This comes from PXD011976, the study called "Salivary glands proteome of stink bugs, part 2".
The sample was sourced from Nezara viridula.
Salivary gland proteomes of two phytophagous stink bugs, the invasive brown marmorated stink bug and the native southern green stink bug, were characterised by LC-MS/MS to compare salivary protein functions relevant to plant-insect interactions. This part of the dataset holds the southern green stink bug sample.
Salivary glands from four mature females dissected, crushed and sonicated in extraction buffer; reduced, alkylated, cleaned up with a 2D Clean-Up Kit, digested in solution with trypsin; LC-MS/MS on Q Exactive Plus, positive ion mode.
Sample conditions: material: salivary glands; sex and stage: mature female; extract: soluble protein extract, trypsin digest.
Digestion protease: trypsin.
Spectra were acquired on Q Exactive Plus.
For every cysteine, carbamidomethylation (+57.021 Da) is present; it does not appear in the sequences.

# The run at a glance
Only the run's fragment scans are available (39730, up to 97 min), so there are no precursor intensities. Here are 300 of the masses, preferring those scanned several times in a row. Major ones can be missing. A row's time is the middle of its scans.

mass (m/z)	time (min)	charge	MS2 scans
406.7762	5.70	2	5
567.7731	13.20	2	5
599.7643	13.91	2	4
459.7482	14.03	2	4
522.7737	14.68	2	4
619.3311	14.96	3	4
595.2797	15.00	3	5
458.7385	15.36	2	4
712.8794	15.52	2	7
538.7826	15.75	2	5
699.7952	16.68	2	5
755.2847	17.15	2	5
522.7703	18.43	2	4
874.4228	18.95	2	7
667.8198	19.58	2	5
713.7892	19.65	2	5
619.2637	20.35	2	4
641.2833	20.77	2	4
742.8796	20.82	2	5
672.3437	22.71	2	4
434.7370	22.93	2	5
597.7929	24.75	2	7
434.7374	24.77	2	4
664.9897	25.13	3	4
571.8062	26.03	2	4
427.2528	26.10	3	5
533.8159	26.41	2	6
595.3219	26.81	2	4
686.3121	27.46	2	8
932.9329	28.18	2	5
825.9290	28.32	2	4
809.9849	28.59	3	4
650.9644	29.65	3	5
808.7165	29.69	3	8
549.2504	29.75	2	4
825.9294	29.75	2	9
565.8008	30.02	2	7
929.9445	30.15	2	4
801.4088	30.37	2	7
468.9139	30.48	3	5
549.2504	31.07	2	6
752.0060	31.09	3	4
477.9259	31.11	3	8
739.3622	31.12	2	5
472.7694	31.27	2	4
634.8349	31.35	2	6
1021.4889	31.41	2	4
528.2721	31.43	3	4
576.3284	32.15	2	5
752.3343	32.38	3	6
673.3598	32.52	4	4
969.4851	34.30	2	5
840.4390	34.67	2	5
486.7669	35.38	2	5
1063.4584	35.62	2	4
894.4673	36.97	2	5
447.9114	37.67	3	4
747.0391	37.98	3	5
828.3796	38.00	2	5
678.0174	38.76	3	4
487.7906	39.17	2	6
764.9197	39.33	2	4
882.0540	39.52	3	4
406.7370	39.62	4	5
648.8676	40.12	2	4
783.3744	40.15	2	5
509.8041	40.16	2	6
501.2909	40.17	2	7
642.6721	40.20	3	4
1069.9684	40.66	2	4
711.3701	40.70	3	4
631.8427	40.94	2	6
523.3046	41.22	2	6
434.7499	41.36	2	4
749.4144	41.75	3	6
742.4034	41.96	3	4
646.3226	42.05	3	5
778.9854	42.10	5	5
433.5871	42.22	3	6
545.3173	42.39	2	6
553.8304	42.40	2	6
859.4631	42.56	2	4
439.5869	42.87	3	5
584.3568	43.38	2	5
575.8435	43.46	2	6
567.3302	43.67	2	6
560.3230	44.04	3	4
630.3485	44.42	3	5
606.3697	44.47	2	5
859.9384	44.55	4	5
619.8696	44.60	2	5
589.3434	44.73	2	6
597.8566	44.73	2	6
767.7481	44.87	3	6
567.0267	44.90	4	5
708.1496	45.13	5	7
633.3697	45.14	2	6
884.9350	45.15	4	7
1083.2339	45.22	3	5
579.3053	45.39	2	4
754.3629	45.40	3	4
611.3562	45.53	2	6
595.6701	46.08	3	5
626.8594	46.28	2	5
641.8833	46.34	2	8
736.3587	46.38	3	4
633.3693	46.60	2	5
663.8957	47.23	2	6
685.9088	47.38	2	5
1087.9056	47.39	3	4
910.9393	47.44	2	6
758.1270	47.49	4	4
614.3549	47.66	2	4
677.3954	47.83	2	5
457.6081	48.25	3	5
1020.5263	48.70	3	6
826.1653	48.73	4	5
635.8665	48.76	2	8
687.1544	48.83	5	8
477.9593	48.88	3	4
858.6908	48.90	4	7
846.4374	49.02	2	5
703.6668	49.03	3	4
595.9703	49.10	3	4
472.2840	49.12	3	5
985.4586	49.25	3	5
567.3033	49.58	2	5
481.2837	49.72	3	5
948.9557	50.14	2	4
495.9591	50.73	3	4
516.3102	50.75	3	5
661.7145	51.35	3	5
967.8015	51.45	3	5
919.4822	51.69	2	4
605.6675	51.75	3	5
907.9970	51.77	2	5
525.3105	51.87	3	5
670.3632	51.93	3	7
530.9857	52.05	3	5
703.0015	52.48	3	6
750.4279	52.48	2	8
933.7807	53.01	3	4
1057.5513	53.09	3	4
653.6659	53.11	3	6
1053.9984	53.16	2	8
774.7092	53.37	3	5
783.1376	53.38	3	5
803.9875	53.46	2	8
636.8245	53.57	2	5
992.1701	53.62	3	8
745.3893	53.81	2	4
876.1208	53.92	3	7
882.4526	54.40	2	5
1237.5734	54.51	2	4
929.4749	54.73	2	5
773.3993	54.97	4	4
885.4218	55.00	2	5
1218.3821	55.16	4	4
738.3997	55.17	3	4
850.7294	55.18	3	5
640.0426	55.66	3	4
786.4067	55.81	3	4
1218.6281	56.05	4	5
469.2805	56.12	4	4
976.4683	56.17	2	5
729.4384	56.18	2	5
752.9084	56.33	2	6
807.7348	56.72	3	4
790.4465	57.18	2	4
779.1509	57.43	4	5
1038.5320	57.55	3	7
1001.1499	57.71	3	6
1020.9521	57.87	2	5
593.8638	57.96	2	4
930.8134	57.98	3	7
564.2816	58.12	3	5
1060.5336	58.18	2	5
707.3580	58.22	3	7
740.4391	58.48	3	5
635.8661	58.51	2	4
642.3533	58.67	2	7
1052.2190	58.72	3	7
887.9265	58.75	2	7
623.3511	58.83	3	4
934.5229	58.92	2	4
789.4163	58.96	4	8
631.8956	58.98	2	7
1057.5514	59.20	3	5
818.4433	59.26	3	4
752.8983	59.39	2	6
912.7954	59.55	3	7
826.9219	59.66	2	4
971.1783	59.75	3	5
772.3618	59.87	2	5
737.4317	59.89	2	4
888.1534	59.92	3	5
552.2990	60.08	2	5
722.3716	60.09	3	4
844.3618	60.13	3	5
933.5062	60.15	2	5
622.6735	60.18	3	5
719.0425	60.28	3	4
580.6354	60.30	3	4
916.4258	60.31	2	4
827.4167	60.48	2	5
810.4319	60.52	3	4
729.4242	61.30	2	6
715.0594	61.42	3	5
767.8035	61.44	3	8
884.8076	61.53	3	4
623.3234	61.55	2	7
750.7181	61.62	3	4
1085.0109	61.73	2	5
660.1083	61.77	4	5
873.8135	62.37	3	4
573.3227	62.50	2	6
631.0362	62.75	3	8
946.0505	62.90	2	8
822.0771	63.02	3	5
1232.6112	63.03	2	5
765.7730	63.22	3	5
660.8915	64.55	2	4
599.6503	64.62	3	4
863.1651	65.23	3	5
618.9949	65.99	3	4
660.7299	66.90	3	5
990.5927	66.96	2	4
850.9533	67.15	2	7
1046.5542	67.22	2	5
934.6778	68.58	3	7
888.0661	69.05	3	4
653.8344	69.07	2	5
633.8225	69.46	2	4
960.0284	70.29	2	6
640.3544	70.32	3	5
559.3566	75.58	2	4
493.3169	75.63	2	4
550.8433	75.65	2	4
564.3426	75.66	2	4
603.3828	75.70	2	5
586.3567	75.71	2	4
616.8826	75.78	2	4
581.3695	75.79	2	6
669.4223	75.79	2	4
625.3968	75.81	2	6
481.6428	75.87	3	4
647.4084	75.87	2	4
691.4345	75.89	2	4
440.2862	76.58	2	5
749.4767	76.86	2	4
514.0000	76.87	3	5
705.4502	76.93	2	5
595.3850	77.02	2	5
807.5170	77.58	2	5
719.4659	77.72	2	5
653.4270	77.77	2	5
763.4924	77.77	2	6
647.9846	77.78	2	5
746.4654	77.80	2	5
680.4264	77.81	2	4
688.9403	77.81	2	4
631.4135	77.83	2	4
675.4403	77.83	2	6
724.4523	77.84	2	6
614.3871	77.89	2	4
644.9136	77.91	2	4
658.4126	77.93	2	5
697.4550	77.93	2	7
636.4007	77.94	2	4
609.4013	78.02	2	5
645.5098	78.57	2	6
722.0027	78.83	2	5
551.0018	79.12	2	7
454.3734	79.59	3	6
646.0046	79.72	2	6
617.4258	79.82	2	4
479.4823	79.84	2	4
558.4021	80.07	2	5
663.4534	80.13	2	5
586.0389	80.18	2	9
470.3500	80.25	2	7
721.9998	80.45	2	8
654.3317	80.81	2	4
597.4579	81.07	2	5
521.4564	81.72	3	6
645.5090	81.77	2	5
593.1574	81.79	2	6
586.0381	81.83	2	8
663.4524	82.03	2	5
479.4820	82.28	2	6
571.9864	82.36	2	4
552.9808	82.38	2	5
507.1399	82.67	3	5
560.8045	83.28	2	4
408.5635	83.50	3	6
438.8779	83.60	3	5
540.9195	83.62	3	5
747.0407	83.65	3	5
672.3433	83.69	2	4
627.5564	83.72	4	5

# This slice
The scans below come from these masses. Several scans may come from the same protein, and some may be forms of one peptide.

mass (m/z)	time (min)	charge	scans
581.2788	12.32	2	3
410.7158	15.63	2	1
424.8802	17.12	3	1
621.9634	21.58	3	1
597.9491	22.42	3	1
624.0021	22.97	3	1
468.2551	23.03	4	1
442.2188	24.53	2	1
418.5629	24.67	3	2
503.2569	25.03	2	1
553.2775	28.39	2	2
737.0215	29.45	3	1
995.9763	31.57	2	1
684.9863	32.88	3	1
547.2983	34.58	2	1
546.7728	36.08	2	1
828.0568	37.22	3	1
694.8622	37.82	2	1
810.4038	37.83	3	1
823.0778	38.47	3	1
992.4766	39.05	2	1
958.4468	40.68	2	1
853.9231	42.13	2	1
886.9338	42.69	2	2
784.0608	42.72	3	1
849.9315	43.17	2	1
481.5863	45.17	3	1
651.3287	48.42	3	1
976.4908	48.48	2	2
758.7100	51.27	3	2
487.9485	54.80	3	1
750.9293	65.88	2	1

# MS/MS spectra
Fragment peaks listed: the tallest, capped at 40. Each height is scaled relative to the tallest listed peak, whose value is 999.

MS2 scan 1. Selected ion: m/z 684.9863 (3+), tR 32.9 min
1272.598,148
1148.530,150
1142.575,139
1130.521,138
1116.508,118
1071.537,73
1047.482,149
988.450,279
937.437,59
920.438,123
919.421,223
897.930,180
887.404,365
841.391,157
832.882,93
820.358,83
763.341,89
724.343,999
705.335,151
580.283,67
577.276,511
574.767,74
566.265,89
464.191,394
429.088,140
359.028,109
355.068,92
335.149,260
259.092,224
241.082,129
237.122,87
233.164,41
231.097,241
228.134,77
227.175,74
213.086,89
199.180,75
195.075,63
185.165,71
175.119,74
Ranked matches:
1. EELNSAHGVQTYFIECR [0.99]
Labelled peaks: 724.343 -> y5, 577.276 -> y4, 464.191 -> y3, 887.404 -> y6, 988.450 -> y7, 335.149 -> y2, 231.097 -> a2, 259.092 -> b2, 919.421 -> b9-H2O, 897.930 -> y15++, 841.391 -> y14++, 705.335 -> y11++, 1148.530 -> b11-H2O, 1047.482 -> b10-H2O, 1272.598 -> y10, 241.082 -> b2-H2O, 1116.508 -> y8, 832.882 -> y14-NH3++, 763.341 -> b7-H2O, 820.358 -> b8-H2O, 228.134 -> internal-LN, 574.767 -> b11-H2O++, 175.119 -> y1, 937.437 -> b9

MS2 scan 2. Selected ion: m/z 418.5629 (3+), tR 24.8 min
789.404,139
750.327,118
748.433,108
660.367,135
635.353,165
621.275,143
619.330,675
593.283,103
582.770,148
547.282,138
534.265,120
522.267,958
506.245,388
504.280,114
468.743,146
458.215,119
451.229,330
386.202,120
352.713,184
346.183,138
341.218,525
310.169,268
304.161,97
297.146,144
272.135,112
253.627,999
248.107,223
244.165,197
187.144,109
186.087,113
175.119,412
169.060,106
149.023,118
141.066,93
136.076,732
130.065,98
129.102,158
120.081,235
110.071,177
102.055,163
Ranked matches:
1. HRPDLIAFER [0.99]
Labelled peaks: 253.627 -> b4++, 522.267 -> y4, 619.330 -> b5, 175.119 -> y1, 506.245 -> b4, 451.229 -> y3, 310.169 -> b5++, 120.081 -> imm F, 110.071 -> imm H, 635.353 -> y5, 102.055 -> imm E, 748.433 -> y6, 304.161 -> y2

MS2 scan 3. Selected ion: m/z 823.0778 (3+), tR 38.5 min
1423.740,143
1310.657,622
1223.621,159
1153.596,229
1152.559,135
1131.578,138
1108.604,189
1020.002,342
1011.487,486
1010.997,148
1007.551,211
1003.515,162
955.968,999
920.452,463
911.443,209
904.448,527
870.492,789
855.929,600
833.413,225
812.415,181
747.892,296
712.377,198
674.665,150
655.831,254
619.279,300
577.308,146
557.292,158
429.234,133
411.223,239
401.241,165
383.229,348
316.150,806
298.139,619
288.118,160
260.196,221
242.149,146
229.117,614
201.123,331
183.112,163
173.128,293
Ranked matches:
1. LDSLQAESEAISDTHPEEAALIK [0.99]
Labelled peaks: 955.968 -> y18++, 316.150 -> b3, 870.492 -> y8, 1310.657 -> y12, 298.139 -> b3-H2O, 229.117 -> b2, 855.929 -> y16++, 1011.487 -> y19-NH3++, 920.452 -> y17++, 1020.002 -> y19++, 201.123 -> a2, 747.892 -> y14++, 655.831 -> y12++, 411.223 -> b4-H2O, 260.196 -> y2, 1007.551 -> y9, 911.443 -> y17-H2O++, 712.377 -> y13++, 1108.604 -> y10, 812.415 -> y15++, 401.241 -> a4, 288.118 -> internal-AES, 1223.621 -> y11, 557.292 -> b5, 1010.997 -> y19-H2O++, 242.149 -> internal-LQ, 1423.740 -> y13, 429.234 -> b4
Probably co-isolated: ALSKPVTTPEEIAQVATISANGDR, 3+, precursor 823.44. Ions: 619.279 -> y6, 833.413 -> y8, 904.448 -> y9, 1003.515 -> y10, 1131.578 -> y11

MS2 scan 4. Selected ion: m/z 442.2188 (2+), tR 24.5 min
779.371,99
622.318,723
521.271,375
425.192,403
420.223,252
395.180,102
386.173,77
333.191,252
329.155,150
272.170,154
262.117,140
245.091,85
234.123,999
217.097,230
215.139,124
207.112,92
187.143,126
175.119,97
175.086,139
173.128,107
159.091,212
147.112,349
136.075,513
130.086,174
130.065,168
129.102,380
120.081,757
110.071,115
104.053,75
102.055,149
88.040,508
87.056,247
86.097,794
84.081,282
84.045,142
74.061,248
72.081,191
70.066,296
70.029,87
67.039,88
Ranked matches:
1. NFTTSWK [0.99]
Labelled peaks: 234.123 -> a2, 120.081 -> imm F, 622.318 -> y5, 129.102 -> y1-H2O, 521.271 -> y4, 147.112 -> y1, 84.081 -> imm K-NH3, 420.223 -> y3, 333.191 -> y2, 74.061 -> imm T, 87.056 -> a1, 159.091 -> imm W, 130.086 -> y1-NH3, 262.117 -> b2, 245.091 -> b2-NH3

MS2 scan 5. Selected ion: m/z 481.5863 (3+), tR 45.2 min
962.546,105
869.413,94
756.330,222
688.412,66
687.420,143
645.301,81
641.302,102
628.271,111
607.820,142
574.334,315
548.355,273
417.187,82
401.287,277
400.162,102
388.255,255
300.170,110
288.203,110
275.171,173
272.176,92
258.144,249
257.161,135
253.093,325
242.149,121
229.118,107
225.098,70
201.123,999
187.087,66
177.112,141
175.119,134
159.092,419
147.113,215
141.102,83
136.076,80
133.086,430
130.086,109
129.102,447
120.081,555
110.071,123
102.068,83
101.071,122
Ranked matches:
1. DLDHFQLWLQK [0.99]
Labelled peaks: 201.123 -> a2, 120.081 -> imm F, 129.102 -> y1-H2O, 159.092 -> imm W, 253.093 -> internal-DH, 574.334 -> y4, 388.255 -> y3, 258.144 -> y2-NH3, 756.330 -> b6, 147.113 -> y1, 275.171 -> y2, 687.420 -> y5, 607.820 -> y9++, 257.161 -> y2-H2O, 110.071 -> imm H, 101.071 -> imm Q, 242.149 -> internal-QL, 628.271 -> b5, 300.170 -> internal-LW, 130.086 -> y1-NH3, 229.118 -> b2, 962.546 -> y7, 400.162 -> internal-DHF, 869.413 -> b7, 272.176 -> internal-LW-CO, 225.098 -> internal-DH-CO

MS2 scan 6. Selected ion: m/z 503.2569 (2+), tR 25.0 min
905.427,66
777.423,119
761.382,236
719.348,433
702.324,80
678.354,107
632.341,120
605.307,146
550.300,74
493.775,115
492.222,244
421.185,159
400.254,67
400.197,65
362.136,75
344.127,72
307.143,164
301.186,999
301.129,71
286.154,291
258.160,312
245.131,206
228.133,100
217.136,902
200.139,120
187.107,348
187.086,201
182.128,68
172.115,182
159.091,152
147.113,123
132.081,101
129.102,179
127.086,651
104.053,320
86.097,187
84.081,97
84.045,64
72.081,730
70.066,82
Ranked matches:
1. VWNLANCK with an M+1 precursor [0.90]
Labelled peaks: 72.081 -> imm V, 719.348 -> y6, 258.160 -> a2, 286.154 -> b2, 492.222 -> y4, 86.097 -> imm L/I, 129.102 -> y1-H2O, 307.143 -> y2, 421.185 -> y3, 159.091 -> imm W, 605.307 -> y5, 147.113 -> y1, 84.081 -> imm K-NH3, 702.324 -> y6-NH3, 905.427 -> y7, 400.197 -> b3
Probably co-isolated: MLETMVPGK, 2+, precursor 503.26. Ions: 245.131 -> b2, 301.186 -> y3, 400.254 -> y4, 632.341 -> y6, 761.382 -> y7

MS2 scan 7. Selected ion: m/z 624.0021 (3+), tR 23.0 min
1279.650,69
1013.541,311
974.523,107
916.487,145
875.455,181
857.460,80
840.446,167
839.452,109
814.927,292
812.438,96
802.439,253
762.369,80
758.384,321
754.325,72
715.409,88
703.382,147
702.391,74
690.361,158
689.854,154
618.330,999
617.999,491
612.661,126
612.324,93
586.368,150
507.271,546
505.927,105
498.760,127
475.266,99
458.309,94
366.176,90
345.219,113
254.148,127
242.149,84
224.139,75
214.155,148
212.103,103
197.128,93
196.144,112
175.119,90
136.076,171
Ranked matches:
1. QLLHVEHPNSEQIVAR [0.99]
Labelled peaks: 618.330 -> parent-NH3+++, 507.271 -> y9++, 617.999 -> parent-H2O+++, 758.384 -> y13++, 1013.541 -> y9, 814.927 -> y14++, 802.439 -> y7, 690.361 -> y12++ M+1, 689.854 -> y12++, 586.368 -> y5, 214.155 -> a2, 703.382 -> b6-NH3, 916.487 -> y8, 498.760 -> y9-NH3++, 345.219 -> y3, 839.452 -> b7-H2O, 505.927 -> y13+++, 212.103 -> internal-PN, 475.266 -> b4-NH3, 458.309 -> y4, 175.119 -> y1, 366.176 -> internal-HVE, 715.409 -> y6, 242.149 -> b2, 857.460 -> b7, 224.139 -> b2-H2O, 702.391 -> b6-H2O, 1279.650 -> y11

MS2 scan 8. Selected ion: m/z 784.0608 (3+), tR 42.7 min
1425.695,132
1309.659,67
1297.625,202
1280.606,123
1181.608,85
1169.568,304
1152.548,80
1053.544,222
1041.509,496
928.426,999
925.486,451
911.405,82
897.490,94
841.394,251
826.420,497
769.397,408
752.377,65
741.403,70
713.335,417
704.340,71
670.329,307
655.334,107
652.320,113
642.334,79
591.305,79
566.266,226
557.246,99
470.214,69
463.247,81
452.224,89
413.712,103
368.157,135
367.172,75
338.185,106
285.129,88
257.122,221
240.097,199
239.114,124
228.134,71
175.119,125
Ranked matches:
1. HFANSLVGVQQQLSQFNNYR [0.99]
Labelled peaks: 928.426 -> y7, 826.420 -> b8, 1041.509 -> y8, 925.486 -> b9, 713.335 -> y5, 769.397 -> b7, 670.329 -> b6, 1169.568 -> y9, 841.394 -> y6, 566.266 -> y4, 1053.544 -> b10, 257.122 -> internal-QQ, 1297.625 -> y10, 1425.695 -> y11, 175.119 -> y1, 1280.606 -> y10-NH3, 652.320 -> b6-H2O, 655.334 -> b12++, 338.185 -> y2, 413.712 -> b8++, 557.246 -> b5, 897.490 -> a9, 452.224 -> y3, 1181.608 -> b11, 911.405 -> y7-NH3, 463.247 -> b9++, 1152.548 -> y9-NH3, 591.305 -> b11++, 642.334 -> a6, 228.134 -> internal-VQ, 704.340 -> y11-H2O++, 741.403 -> a7, 470.214 -> b4, 1309.659 -> b12, 752.377 -> b7-NH3

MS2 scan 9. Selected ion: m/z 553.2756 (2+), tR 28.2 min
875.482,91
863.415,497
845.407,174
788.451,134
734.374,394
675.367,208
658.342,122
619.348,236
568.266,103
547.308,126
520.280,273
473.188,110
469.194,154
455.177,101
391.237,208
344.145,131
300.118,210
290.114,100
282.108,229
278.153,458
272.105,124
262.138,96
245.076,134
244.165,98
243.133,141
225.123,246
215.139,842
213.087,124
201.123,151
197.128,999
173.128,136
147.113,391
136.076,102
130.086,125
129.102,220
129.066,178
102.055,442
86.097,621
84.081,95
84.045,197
Ranked matches:
1. EIEDVEIMK [0.99]
Labelled peaks: 215.139 -> a2, 86.097 -> imm L/I, 863.415 -> y7, 278.153 -> y2, 102.055 -> a1, 734.374 -> y6, 147.113 -> y1, 520.280 -> y4, 225.123 -> b2-H2O, 619.348 -> y5, 129.102 -> y1-H2O, 391.237 -> y3, 84.045 -> imm E-H2O, 845.407 -> y7-H2O, 469.194 -> b4-H2O, 243.133 -> b2, 245.076 -> internal-ED, 344.145 -> internal-EDV, 130.086 -> y1-NH3, 473.188 -> internal-EDVE, 568.266 -> b5-H2O, 84.081 -> imm K-NH3

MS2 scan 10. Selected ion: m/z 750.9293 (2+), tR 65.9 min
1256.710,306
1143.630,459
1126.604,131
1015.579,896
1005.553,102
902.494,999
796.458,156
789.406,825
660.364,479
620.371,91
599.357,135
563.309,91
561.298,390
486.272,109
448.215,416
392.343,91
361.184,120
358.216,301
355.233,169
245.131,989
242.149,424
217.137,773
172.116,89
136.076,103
Ranked matches:
1. MLLQLLEVLSGER [0.99]
Labelled peaks: 902.494 -> y8, 245.131 -> b2, 1015.579 -> y9, 789.406 -> y7, 217.137 -> a2, 660.364 -> y6, 1143.630 -> y10, 242.149 -> internal-LQ, 448.215 -> y4, 561.298 -> y5, 1256.710 -> y11, 358.216 -> b3, 355.233 -> internal-LLQ, 599.357 -> b5, 1126.604 -> y10-NH3, 361.184 -> y3, 486.272 -> b4, 563.309 -> y10-H2O++

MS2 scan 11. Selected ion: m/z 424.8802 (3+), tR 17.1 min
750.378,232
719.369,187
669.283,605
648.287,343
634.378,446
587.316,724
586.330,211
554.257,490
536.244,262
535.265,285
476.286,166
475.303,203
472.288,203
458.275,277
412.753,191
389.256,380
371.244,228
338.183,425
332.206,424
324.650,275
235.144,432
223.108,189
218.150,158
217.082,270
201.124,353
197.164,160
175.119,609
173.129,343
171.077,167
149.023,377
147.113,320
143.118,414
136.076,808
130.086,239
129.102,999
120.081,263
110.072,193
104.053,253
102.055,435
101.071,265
Ranked matches:
1. KFISQDESYR [0.99]
Labelled peaks: 136.076 -> imm Y, 587.316 -> b5-NH3, 175.119 -> y1, 669.283 -> y5, 554.257 -> y4, 102.055 -> imm E, 338.183 -> y2, 389.256 -> b3, 201.124 -> internal-IS, 173.129 -> internal-IS-CO, 458.275 -> b4-H2O, 217.082 -> internal-ES, 101.071 -> imm Q, 120.081 -> imm F, 536.244 -> y4-H2O, 371.244 -> b3-H2O, 586.330 -> b5-H2O, 719.369 -> b6, 476.286 -> b4

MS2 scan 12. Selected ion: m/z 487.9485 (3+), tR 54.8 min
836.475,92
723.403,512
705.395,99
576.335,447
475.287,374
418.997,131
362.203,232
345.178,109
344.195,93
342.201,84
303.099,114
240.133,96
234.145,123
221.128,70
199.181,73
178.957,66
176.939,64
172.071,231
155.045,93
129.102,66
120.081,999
Ranked matches:
1. GNLEVLLFTLQSK [0.99]
Labelled peaks: 120.081 -> imm F, 723.403 -> y6, 576.335 -> y5, 475.287 -> y4, 362.203 -> y3, 172.071 -> b2, 234.145 -> y2, 345.178 -> y3-NH3, 705.395 -> y6-H2O, 344.195 -> y3-H2O, 155.045 -> b2-NH3, 342.201 -> internal-LEV, 129.102 -> y1-H2O

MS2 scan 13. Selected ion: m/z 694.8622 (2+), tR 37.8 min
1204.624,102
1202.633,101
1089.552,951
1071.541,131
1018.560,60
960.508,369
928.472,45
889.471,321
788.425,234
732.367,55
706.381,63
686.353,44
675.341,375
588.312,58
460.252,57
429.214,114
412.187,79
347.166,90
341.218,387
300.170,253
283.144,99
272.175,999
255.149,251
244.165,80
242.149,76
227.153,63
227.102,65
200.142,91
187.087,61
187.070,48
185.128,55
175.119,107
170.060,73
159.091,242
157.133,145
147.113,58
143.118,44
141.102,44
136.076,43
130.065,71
Ranked matches:
1. WIEATISQLGDR [0.99]
Labelled peaks: 272.175 -> a2, 1089.552 -> y10, 675.341 -> y6, 960.508 -> y9, 889.471 -> y8, 300.170 -> b2, 159.091 -> imm W, 788.425 -> y7, 1071.541 -> y10-H2O, 429.214 -> b3, 175.119 -> y1, 1202.633 -> y11, 347.166 -> y3, 242.149 -> internal-QL, 588.312 -> y5, 460.252 -> y4, 686.353 -> parent-NH3++

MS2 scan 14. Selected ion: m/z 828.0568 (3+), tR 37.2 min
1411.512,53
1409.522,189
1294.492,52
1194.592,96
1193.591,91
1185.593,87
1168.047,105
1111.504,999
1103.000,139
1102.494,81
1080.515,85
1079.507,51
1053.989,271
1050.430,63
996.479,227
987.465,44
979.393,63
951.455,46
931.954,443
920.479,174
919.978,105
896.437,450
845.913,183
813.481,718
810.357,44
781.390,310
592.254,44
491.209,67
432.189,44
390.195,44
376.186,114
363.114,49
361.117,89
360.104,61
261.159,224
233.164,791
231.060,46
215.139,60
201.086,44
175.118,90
Ranked matches:
1. FLDDEATEGYRPCDPSVIIER [0.99]
Labelled peaks: 1111.504 -> y19++, 233.164 -> a2, 813.481 -> y7, 896.437 -> y15++, 931.954 -> y16++, 781.390 -> y13++, 1053.989 -> y18++, 996.479 -> y17++, 261.159 -> b2, 845.913 -> y14++, 1103.000 -> y19-H2O++ M+1, 376.186 -> b3, 1168.047 -> y20++, 175.118 -> y1, 1185.593 -> y10, 1102.494 -> y19-H2O++, 491.209 -> b4, 360.104 -> internal-DDE, 231.060 -> internal-DD, 987.465 -> y17-H2O++, 201.086 -> internal-EA

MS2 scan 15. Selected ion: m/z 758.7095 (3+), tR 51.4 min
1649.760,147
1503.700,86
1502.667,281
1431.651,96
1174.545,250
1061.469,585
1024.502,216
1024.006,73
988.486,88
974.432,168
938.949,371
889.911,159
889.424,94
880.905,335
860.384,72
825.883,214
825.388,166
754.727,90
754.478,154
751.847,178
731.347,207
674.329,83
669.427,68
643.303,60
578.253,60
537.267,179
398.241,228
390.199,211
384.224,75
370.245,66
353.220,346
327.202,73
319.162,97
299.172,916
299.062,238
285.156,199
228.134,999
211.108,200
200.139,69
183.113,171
Ranked matches:
1. INAVVQFAEQLSNEGHFAGDK [0.99]
Labelled peaks: 228.134 -> b2, 299.172 -> b3, 1061.469 -> y10, 938.949 -> y17++, 880.905 -> y16-NH3++, 1502.667 -> y14, 1174.545 -> y11, 398.241 -> b4, 825.883 -> y15++ M+1, 390.199 -> y4, 731.347 -> y7, 211.108 -> b2-NH3, 285.156 -> internal-NAV, 537.267 -> y5, 751.847 -> y14++, 974.432 -> y9, 825.388 -> y15++, 1649.760 -> y15, 319.162 -> y3, 1431.651 -> y13, 889.424 -> y16++, 988.486 -> y18++, 674.329 -> y6, 384.224 -> internal-NAVV, 1024.006 -> y19++, 327.202 -> internal-VVQ, 860.384 -> y8, 200.139 -> a2, 370.245 -> a4, 643.303 -> y12-NH3++

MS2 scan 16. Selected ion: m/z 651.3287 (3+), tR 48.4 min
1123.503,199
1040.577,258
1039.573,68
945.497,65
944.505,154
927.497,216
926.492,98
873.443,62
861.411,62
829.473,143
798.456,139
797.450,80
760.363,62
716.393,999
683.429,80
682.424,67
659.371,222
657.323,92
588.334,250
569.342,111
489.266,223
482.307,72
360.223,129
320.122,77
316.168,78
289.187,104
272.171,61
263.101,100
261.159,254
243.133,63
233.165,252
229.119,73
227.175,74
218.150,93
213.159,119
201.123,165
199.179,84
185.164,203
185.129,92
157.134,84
Ranked matches:
1. LVSQDNFGFDLGAVEAAAK [0.99]
Labelled peaks: 716.393 -> y8, 588.334 -> y6, 489.266 -> y5, 659.371 -> y7, 185.164 -> a2, 1123.503 -> b10, 201.123 -> y2-NH3, 944.505 -> y10, 829.473 -> y9, 360.223 -> y4, 213.159 -> b2, 289.187 -> y3, 263.101 -> internal-FD, 926.492 -> y10-H2O, 218.150 -> y2, 657.323 -> b6, 320.122 -> internal-GFD, 229.119 -> internal-DL, 861.411 -> b8
Probably co-isolated: FLLEDISPIPR, 2+, precursor 650.37. Ions: 261.159 -> b2, 272.171 -> y2, 482.307 -> y4, 569.342 -> y5, 682.424 -> y6, 797.450 -> y7, 1039.573 -> y9

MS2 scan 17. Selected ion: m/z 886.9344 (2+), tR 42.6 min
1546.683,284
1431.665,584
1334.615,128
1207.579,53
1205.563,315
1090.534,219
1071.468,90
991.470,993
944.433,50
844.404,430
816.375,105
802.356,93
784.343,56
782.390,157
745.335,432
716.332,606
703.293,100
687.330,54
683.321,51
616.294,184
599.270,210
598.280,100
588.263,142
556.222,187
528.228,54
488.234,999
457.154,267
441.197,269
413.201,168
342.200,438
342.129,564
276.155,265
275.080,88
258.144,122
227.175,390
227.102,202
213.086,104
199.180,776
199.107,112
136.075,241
Ranked matches:
1. LLDPEDVFVEQPDEK [0.99]
Labelled peaks: 488.234 -> y4, 991.470 -> y8, 199.180 -> a2, 716.332 -> y12++, 1431.665 -> y12, 342.129 -> internal-DPE, 342.200 -> b3, 745.335 -> y6, 844.404 -> y7, 227.175 -> b2, 1205.563 -> y10, 1546.683 -> y13, 441.197 -> internal-PEDV, 457.154 -> internal-DPED, 276.155 -> y2, 1090.534 -> y9, 599.270 -> y5-NH3, 227.102 -> internal-PE, 616.294 -> y5, 782.390 -> b7, 588.263 -> internal-PEDVF, 1334.615 -> y11, 258.144 -> y2-H2O, 199.107 -> internal-PE-CO, 213.086 -> internal-DP, 598.280 -> y5-H2O, 687.330 -> internal-PEDVFV, 683.321 -> b6

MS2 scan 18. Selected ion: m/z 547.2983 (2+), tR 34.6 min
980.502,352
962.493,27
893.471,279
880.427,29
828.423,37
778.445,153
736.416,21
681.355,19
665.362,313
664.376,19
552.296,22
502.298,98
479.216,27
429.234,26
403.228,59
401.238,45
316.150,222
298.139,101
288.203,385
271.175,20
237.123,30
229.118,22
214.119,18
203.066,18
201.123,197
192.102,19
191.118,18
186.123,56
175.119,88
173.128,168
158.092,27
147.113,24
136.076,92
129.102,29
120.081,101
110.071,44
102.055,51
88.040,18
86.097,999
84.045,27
Ranked matches:
1. ISDLYVDLR [0.99]
Labelled peaks: 86.097 -> imm L/I, 288.203 -> y2, 980.502 -> y8, 665.362 -> y5, 893.471 -> y7, 316.150 -> b3, 201.123 -> b2, 173.128 -> a2, 778.445 -> y6, 298.139 -> b3-H2O, 502.298 -> y4, 136.076 -> imm Y, 175.119 -> y1, 403.228 -> y3, 401.238 -> a4, 962.493 -> y8-H2O, 158.092 -> y1-NH3, 479.216 -> internal-SDLY, 429.234 -> b4, 229.118 -> internal-DL, 271.175 -> y2-NH3, 203.066 -> internal-SD, 88.040 -> imm D

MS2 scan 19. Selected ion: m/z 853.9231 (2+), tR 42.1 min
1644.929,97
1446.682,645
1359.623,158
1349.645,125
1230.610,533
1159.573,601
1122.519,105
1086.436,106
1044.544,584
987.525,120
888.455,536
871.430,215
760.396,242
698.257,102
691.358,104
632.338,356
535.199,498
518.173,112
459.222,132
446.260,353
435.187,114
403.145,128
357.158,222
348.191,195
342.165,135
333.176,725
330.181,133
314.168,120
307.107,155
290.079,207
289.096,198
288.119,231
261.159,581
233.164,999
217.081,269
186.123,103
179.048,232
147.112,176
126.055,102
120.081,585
Ranked matches:
1. LFSEADGVQQWIGEK [0.99]
Labelled peaks: 233.164 -> a2, 333.176 -> y3, 1446.682 -> y13, 1159.573 -> y10, 120.081 -> imm F, 1044.544 -> y9, 261.159 -> b2, 888.455 -> y7, 1230.610 -> y11, 632.338 -> y5, 446.260 -> y4, 217.081 -> internal-SE, 760.396 -> y6, 288.119 -> internal-SEA, 871.430 -> y7-NH3, 348.191 -> b3, 147.112 -> y1, 330.181 -> b3-H2O, 459.222 -> b4-H2O, 403.145 -> internal-SEAD, 987.525 -> y8, 435.187 -> internal-FSEA

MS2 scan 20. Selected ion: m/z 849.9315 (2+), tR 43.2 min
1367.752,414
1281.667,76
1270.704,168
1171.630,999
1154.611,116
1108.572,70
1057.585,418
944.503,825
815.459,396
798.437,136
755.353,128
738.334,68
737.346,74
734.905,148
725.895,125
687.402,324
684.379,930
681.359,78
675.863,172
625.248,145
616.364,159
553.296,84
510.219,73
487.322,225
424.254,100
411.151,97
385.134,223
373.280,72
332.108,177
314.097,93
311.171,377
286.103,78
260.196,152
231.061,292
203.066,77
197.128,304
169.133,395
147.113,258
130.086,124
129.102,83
Ranked matches:
1. DDTPVNLEQAENLIK [0.99]
Labelled peaks: 1171.630 -> y10, 684.379 -> y12++, 944.503 -> y8, 1057.585 -> y9, 1367.752 -> y12, 815.459 -> y7, 169.133 -> internal-PV-CO, 311.171 -> internal-PVN, 687.402 -> y6, 197.128 -> internal-PV, 231.061 -> b2, 147.113 -> y1, 487.322 -> y4, 332.108 -> b3, 675.863 -> y12-NH3++, 1270.704 -> y11, 616.364 -> y5, 260.196 -> y2, 734.905 -> y13++, 625.248 -> b6-NH3, 798.437 -> y7-NH3, 755.353 -> b7, 725.895 -> y13-H2O++, 130.086 -> y1-NH3, 1154.611 -> y10-NH3, 424.254 -> internal-PVNL, 411.151 -> b4-H2O, 314.097 -> b3-H2O, 553.296 -> internal-PVNLE, 129.102 -> y1-H2O, 681.359 -> internal-PVNLEQ, 203.066 -> a2, 737.346 -> b7-H2O, 510.219 -> b5-H2O, 373.280 -> y3, 738.334 -> b7-NH3

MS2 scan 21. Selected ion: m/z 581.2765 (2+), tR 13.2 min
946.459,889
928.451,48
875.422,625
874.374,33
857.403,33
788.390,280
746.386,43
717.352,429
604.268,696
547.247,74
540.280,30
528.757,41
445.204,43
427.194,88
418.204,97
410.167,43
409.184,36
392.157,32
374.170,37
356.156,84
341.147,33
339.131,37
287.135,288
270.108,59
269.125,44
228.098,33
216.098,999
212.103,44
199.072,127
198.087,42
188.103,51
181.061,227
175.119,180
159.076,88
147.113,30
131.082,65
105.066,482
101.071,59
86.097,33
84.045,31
Ranked matches:
1. SQASALGEQDR [0.99]
Labelled peaks: 216.098 -> b2, 946.459 -> y9, 604.268 -> y5, 875.422 -> y8, 717.352 -> y6, 287.135 -> b3, 788.390 -> y7, 175.119 -> y1, 199.072 -> b2-NH3, 418.204 -> y3, 427.194 -> b5-H2O, 159.076 -> internal-AS, 356.156 -> b4-H2O, 547.247 -> y4, 131.082 -> internal-AS-CO, 270.108 -> b3-NH3, 101.071 -> imm Q, 188.103 -> a2, 928.451 -> y9-H2O, 269.125 -> b3-H2O, 445.204 -> b5, 198.087 -> b2-H2O, 528.757 -> y10-H2O++, 374.170 -> b4, 86.097 -> imm L/I, 84.045 -> imm E-H2O, 540.280 -> b6-H2O

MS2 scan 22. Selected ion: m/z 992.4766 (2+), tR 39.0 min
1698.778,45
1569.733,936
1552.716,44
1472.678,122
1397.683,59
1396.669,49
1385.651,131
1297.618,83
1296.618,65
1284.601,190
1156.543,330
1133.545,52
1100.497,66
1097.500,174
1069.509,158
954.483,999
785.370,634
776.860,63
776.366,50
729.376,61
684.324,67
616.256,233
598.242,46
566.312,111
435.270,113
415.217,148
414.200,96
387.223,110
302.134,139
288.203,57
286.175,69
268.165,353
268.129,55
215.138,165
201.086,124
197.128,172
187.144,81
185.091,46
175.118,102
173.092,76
Ranked matches:
1. ITAEPSTQSDPQYMFLR [0.99]
Labelled peaks: 954.483 -> y7, 1569.733 -> y13, 785.370 -> y13++, 268.165 -> b3-H2O, 1156.543 -> y9, 616.256 -> internal-PSTQSD, 1284.601 -> y10, 197.128 -> b2-H2O, 215.138 -> b2, 1069.509 -> y8, 415.217 -> b4, 302.134 -> internal-TAE, 1385.651 -> y11, 201.086 -> internal-AE, 1472.678 -> y12, 435.270 -> y3, 566.312 -> y4, 387.223 -> a4, 175.118 -> y1, 414.200 -> internal-PSTQ, 187.144 -> a2, 173.092 -> internal-TA, 286.175 -> b3, 684.324 -> y11-H2O++, 776.860 -> y13-NH3++, 729.376 -> y5, 288.203 -> y2, 776.366 -> y13-H2O++, 185.091 -> internal-PS, 1698.778 -> y14, 1552.716 -> y13-NH3

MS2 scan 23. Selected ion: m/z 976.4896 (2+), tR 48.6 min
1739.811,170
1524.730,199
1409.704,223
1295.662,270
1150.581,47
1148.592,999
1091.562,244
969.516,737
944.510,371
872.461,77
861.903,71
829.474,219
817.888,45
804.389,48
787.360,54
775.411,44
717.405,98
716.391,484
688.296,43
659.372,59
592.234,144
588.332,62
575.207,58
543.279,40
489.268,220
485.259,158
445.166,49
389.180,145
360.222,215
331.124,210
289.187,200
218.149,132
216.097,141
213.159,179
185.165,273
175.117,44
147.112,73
The same neutral mass as scan 16, in a different charge state and at about the same time. Shared peaks include scan 16's y3, y4, y5, y6, y7, y8, y9 and y10.
Ranked matches:
1. LVSQDNFGFDLGAVEAAAK [0.99]
Labelled peaks: 1148.592 -> y12, 716.391 -> y8, 944.510 -> y10, 185.165 -> a2, 1295.662 -> y13, 1091.562 -> y11, 1409.704 -> y14, 489.268 -> y5, 829.474 -> y9, 360.222 -> y4, 331.124 -> internal-SQD, 289.187 -> y3, 1524.730 -> y15, 213.159 -> b2, 1739.811 -> y17, 216.097 -> internal-SQ, 218.149 -> y2, 147.112 -> y1, 861.903 -> y17-NH3++, 588.332 -> y6, 659.372 -> y7, 787.360 -> b7-NH3, 445.166 -> internal-SQDN, 804.389 -> b7, 817.888 -> y16-H2O++, 543.279 -> b5

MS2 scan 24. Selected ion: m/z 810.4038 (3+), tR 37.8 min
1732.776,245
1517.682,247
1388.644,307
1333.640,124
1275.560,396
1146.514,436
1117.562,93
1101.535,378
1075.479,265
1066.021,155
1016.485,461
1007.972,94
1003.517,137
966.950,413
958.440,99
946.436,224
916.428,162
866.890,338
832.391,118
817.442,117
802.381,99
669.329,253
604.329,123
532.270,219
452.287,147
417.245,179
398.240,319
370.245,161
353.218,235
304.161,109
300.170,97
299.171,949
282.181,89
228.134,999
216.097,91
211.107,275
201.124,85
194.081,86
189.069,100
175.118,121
Ranked matches:
1. VQAVVTVSQELEAENYHDIER [0.99]
Labelled peaks: 228.134 -> b2, 299.171 -> b3, 1016.485 -> y17++, 1146.514 -> y9, 966.950 -> y16++, 1275.560 -> y10, 1101.535 -> y19++, 866.890 -> y14++, 398.240 -> b4, 1388.644 -> y11, 211.107 -> b2-NH3, 1075.479 -> y8, 669.329 -> y5, 1517.682 -> y12, 1732.776 -> y14, 946.436 -> y7, 532.270 -> y4, 417.245 -> y3, 916.428 -> y15++, 370.245 -> a4, 1066.021 -> y18++, 175.118 -> y1, 832.391 -> y6, 304.161 -> y2, 958.440 -> y16-NH3++, 1007.972 -> y17-NH3++, 216.097 -> internal-SQ, 201.124 -> internal-VT

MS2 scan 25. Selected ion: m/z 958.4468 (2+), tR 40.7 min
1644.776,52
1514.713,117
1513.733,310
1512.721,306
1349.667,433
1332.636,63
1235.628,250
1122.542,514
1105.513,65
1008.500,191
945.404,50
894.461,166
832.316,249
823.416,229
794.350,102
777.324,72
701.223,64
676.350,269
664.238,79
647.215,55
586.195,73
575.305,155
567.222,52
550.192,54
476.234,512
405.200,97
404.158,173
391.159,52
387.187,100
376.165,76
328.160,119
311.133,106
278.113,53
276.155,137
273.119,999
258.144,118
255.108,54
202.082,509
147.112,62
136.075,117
Ranked matches:
1. SNAMYNLNNAFTVAEEK [0.99]
Labelled peaks: 273.119 -> b3, 1122.542 -> y10, 476.234 -> y4, 202.082 -> b2, 1349.667 -> y12, 1513.733 -> y13 M+1, 1512.721 -> y13, 676.350 -> y6, 1235.628 -> y11, 823.416 -> y7, 1008.500 -> y9, 404.158 -> b4, 894.461 -> y8, 575.305 -> y5, 276.155 -> y2, 258.144 -> y2-H2O, 136.075 -> imm Y, 794.350 -> b7, 387.187 -> y3-H2O, 405.200 -> y3, 664.238 -> b6-NH3, 376.165 -> a4, 777.324 -> b7-NH3, 1105.513 -> y10-NH3, 1332.636 -> y12-NH3, 147.112 -> y1, 255.108 -> b3-H2O, 550.192 -> b5-NH3, 278.113 -> internal-YN, 567.222 -> b5

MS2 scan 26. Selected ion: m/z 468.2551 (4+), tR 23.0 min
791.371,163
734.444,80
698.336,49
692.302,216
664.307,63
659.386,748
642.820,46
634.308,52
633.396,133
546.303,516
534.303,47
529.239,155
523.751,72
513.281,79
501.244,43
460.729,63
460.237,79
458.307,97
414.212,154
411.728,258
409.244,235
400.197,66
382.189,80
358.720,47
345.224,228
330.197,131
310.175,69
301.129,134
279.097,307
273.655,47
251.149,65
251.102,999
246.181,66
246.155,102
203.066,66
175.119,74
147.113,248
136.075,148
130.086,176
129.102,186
The same neutral mass as scan 7, at another charge and at about the same time. Recurring here: that scan's y1, y3 and y4.
Ranked matches:
1. QLLHVEHPNSEQIVAR [0.90]
Labelled peaks: 345.224 -> y3, 246.155 -> y2, 458.307 -> y4, 460.237 -> y12+++, 175.119 -> y1, 634.308 -> b11-NH3++, 698.336 -> b12-NH3++, 642.820 -> b11++

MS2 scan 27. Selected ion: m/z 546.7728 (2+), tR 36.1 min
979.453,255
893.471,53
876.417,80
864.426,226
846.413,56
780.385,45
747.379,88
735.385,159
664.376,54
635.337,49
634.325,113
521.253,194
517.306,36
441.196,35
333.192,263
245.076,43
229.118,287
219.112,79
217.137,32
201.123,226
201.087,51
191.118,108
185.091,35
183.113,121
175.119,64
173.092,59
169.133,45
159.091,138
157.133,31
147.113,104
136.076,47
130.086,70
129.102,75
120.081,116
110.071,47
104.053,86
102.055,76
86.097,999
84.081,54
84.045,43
Ranked matches:
1. LDETLGMWK [0.99]
Labelled peaks: 86.097 -> imm L/I, 229.118 -> b2, 333.192 -> y2, 979.453 -> y8, 864.426 -> y7, 201.123 -> a2, 521.253 -> y4, 735.385 -> y6, 159.091 -> imm W, 147.113 -> y1, 104.053 -> imm M, 102.055 -> imm E, 129.102 -> y1-H2O, 130.086 -> y1-NH3, 846.413 -> y7-H2O, 84.081 -> imm K-NH3, 245.076 -> internal-DE, 84.045 -> imm E-H2O, 441.196 -> b4-H2O

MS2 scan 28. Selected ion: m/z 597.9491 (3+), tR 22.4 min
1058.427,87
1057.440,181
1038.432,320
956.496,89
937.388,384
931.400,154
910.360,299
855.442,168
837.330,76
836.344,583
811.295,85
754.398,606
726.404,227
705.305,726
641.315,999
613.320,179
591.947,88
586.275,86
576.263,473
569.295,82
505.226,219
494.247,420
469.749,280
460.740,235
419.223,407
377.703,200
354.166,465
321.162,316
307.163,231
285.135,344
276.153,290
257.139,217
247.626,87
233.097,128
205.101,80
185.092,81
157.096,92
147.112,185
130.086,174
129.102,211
Ranked matches:
1. RHEAFLTTMEANDEK [0.99]
Labelled peaks: 641.315 -> b5, 705.305 -> y6, 754.398 -> b6, 836.344 -> y7, 576.263 -> y5, 494.247 -> b4, 419.223 -> b7-H2O++, 937.388 -> y8, 1038.432 -> y9, 321.162 -> b5++, 276.153 -> y2, 469.749 -> b8-H2O++, 726.404 -> a6, 505.226 -> y4, 129.102 -> y1-H2O, 377.703 -> b6++, 147.112 -> y1, 613.320 -> a5, 130.086 -> y1-NH3, 855.442 -> b7, 233.097 -> internal-TM, 956.496 -> b8, 591.947 -> parent-H2O+++, 247.626 -> b4++, 205.101 -> internal-TM-CO

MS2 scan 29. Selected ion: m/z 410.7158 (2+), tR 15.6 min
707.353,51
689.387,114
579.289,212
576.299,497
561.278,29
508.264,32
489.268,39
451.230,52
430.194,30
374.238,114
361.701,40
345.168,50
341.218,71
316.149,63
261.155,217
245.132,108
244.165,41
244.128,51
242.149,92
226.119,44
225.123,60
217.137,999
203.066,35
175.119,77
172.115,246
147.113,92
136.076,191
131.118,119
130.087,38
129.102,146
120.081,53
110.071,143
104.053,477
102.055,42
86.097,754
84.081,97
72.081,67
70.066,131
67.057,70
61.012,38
Ranked matches:
1. MISDINK [0.99]
Labelled peaks: 217.137 -> a2, 86.097 -> imm L/I, 576.299 -> y5, 104.053 -> imm M, 261.155 -> y2, 129.102 -> y1-H2O, 689.387 -> y6, 374.238 -> y3, 245.132 -> b2, 84.081 -> imm K-NH3, 147.113 -> y1, 316.149 -> internal-ISD, 244.128 -> y2-NH3, 489.268 -> y4, 130.087 -> y1-NH3, 203.066 -> internal-SD, 430.194 -> internal-SDIN

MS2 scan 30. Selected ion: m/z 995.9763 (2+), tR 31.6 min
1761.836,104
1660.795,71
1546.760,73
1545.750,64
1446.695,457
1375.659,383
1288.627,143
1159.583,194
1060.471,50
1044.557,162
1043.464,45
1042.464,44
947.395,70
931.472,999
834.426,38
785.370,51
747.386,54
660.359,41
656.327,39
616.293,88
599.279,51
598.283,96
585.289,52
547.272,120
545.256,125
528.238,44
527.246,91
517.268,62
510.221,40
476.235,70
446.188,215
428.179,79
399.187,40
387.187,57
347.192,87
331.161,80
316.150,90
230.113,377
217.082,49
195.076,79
Ranked matches:
1. TQTDVASEDIPSSLAEAEK [0.99]
Labelled peaks: 931.472 -> y9, 1446.695 -> y14, 1375.659 -> y13, 230.113 -> b2, 446.188 -> b4, 1159.583 -> y11, 1044.557 -> y10, 1288.627 -> y12, 545.256 -> b5, 547.272 -> y5, 1761.836 -> y17, 598.283 -> b6-H2O, 527.246 -> b5-H2O, 316.150 -> internal-TDV, 616.293 -> b6, 347.192 -> y3, 331.161 -> b3, 428.179 -> b4-H2O, 1546.760 -> y15 M+1, 1660.795 -> y16, 947.395 -> b9, 476.235 -> y4, 1545.750 -> y15, 387.187 -> internal-TDVA, 747.386 -> y7, 585.289 -> internal-PSSLAE, 1060.471 -> b10, 217.082 -> internal-TD, 1043.464 -> b10-H2O M+1, 1042.464 -> b10-H2O, 660.359 -> y6, 834.426 -> y8

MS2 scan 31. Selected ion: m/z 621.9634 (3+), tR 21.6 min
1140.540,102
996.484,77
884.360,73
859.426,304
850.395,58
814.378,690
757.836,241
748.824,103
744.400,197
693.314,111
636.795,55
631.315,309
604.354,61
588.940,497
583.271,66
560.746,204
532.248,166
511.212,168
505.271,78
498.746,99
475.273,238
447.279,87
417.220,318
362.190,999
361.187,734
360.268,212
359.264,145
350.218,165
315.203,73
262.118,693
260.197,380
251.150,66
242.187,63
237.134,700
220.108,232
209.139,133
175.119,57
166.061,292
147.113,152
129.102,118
Ranked matches:
1. VHLENMGSHDIVDGNAR [0.99]
Labelled peaks: 237.134 -> b2, 814.378 -> y15++, 588.940 -> y16+++, 417.220 -> y4, 631.315 -> y6, 859.426 -> y8, 757.836 -> y14++, 560.746 -> b10++, 744.400 -> y7, 532.248 -> y5, 350.218 -> b3, 209.139 -> a2, 693.314 -> y13++, 748.824 -> y14-H2O++, 1140.540 -> y11, 498.746 -> y9++, 996.484 -> y9, 251.150 -> internal-HL, 850.395 -> b8-H2O, 175.119 -> y1

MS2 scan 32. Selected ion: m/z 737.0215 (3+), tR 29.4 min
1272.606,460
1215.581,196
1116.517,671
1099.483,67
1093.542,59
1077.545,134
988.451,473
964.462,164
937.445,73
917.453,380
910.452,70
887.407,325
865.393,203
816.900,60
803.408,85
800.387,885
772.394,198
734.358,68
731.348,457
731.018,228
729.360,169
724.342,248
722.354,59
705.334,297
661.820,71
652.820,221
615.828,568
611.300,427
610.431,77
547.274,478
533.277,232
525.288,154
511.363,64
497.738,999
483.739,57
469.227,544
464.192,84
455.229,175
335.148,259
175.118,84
Relative to scan 1, the neutral mass is about 156.11 Da heavier. The peaks in common include that scan's y2, y3, y5, y6, y7, y8, y10 and y11++. Moved by the same mass: that scan's b9 to 1093.542 (b10 here).
Ranked matches:
1. REELNSAHGVQTYFIECR [0.99]
Labelled peaks: 497.738 -> b9++, 800.387 -> b7, 1116.517 -> y8, 469.227 -> b8++, 547.274 -> b10++, 988.451 -> y7, 1272.606 -> y10, 731.348 -> parent-NH3+++, 611.300 -> b11++, 887.407 -> y6, 705.334 -> y11++, 335.148 -> y2, 724.342 -> y5, 731.018 -> parent-H2O+++, 652.820 -> b12-H2O++, 772.394 -> a7, 1215.581 -> y9, 729.360 -> b6, 175.118 -> y1, 464.192 -> y3, 937.445 -> b8, 661.820 -> b12++, 734.358 -> b13-H2O++, 1099.483 -> y8-NH3, 816.900 -> b14++, 1093.542 -> b10

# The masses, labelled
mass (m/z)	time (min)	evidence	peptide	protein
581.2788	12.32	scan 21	SQASALGEQDR	Spectrin beta chain (A0A9P0E8D2)
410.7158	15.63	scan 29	MISDINK	Spectrin beta chain (A0A9P0E8D2)
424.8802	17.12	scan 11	KFISQDESYR	Spectrin beta chain (A0A9P0E8D2)
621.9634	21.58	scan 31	VHLENMGSHDIVDGNAR	Spectrin beta chain (A0A9P0E8D2)
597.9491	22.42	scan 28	RHEAFLTTMEANDEK	Spectrin beta chain (A0A9P0E8D2)
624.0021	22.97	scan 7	QLLHVEHPNSEQIVAR	Spectrin beta chain (A0A9P0E8D2)
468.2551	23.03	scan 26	QLLHVEHPNSEQIVAR	Spectrin beta chain (A0A9P0E8D2)
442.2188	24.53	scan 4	NFTTSWK	Spectrin beta chain (A0A9P0E8D2)
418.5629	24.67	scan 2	HRPDLIAFER	Spectrin beta chain (A0A9P0E8D2)
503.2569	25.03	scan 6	VWNLANCK with an M+1 precursor	Small ribosomal subunit protein RACK1 (A0A9P0HEB6)
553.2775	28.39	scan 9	EIEDVEIMK	Spectrin beta chain (A0A9P0E8D2)
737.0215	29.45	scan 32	REELNSAHGVQTYFIECR	Spectrin beta chain (A0A9P0E8D2)
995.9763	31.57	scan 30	TQTDVASEDIPSSLAEAEK	Spectrin beta chain (A0A9P0E8D2)
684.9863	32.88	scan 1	EELNSAHGVQTYFIECR	Spectrin beta chain (A0A9P0E8D2)
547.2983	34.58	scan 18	ISDLYVDLR	Spectrin beta chain (A0A9P0E8D2)
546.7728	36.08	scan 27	LDETLGMWK	Spectrin beta chain (A0A9P0E8D2)
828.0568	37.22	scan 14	FLDDEATEGYRPCDPSVIIER	Spectrin beta chain (A0A9P0E8D2)
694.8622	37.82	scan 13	WIEATISQLGDR	Spectrin beta chain (A0A9P0E8D2)
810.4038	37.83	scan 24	VQAVVTVSQELEAENYHDIER	Spectrin beta chain (A0A9P0E8D2)
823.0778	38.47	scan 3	LDSLQAESEAISDTHPEEAALIK	Spectrin beta chain (A0A9P0E8D2)
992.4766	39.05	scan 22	ITAEPSTQSDPQYMFLR	Spectrin beta chain (A0A9P0E8D2)
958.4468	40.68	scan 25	SNAMYNLNNAFTVAEEK	Spectrin beta chain (A0A9P0E8D2)
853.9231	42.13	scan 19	LFSEADGVQQWIGEK	Spectrin beta chain (A0A9P0E8D2)
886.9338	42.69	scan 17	LLDPEDVFVEQPDEK	Spectrin beta chain (A0A9P0E8D2)
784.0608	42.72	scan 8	HFANSLVGVQQQLSQFNNYR	Spectrin beta chain (A0A9P0E8D2)
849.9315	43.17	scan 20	DDTPVNLEQAENLIK	Spectrin beta chain (A0A9P0E8D2)
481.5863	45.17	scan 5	DLDHFQLWLQK	Spectrin beta chain (A0A9P0E8D2)
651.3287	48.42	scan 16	LVSQDNFGFDLGAVEAAAK	Spectrin beta chain (A0A9P0E8D2)
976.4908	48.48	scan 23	LVSQDNFGFDLGAVEAAAK	Spectrin beta chain (A0A9P0E8D2)
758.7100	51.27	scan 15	INAVVQFAEQLSNEGHFAGDK	Spectrin beta chain (A0A9P0E8D2)
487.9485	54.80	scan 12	GNLEVLLFTLQSK	Spectrin beta chain (A0A9P0E8D2)
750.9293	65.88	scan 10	MLLQLLEVLSGER	Spectrin beta chain (A0A9P0E8D2)

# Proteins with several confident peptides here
- Scans 1, 2, 3, 4, 5, 7, 8, 9, 10, 11, 12, 13, 14, 15, 16, 17, 18, 19, 20, 21, 22, 23, 24, 25, 26, 27, 28, 29, 30, 31 and 32: 29 peptides of Spectrin beta chain (NEZAVI_LOCUS1496, A0A9P0E8D2). These scans cover residues 69-77, 81-93, 122-138, 191-197, 209-218, 222-238, 244-258, 311-342, 354-366, 382-388, 438-456, 472-492, 588-608, 715-723, 801-811, 850-864, 876-884, 910-925, 944-961, 1008-1030, 1066-1095, 1124-1140, 1194-1244 and 1294-1303 of its 2382 residues.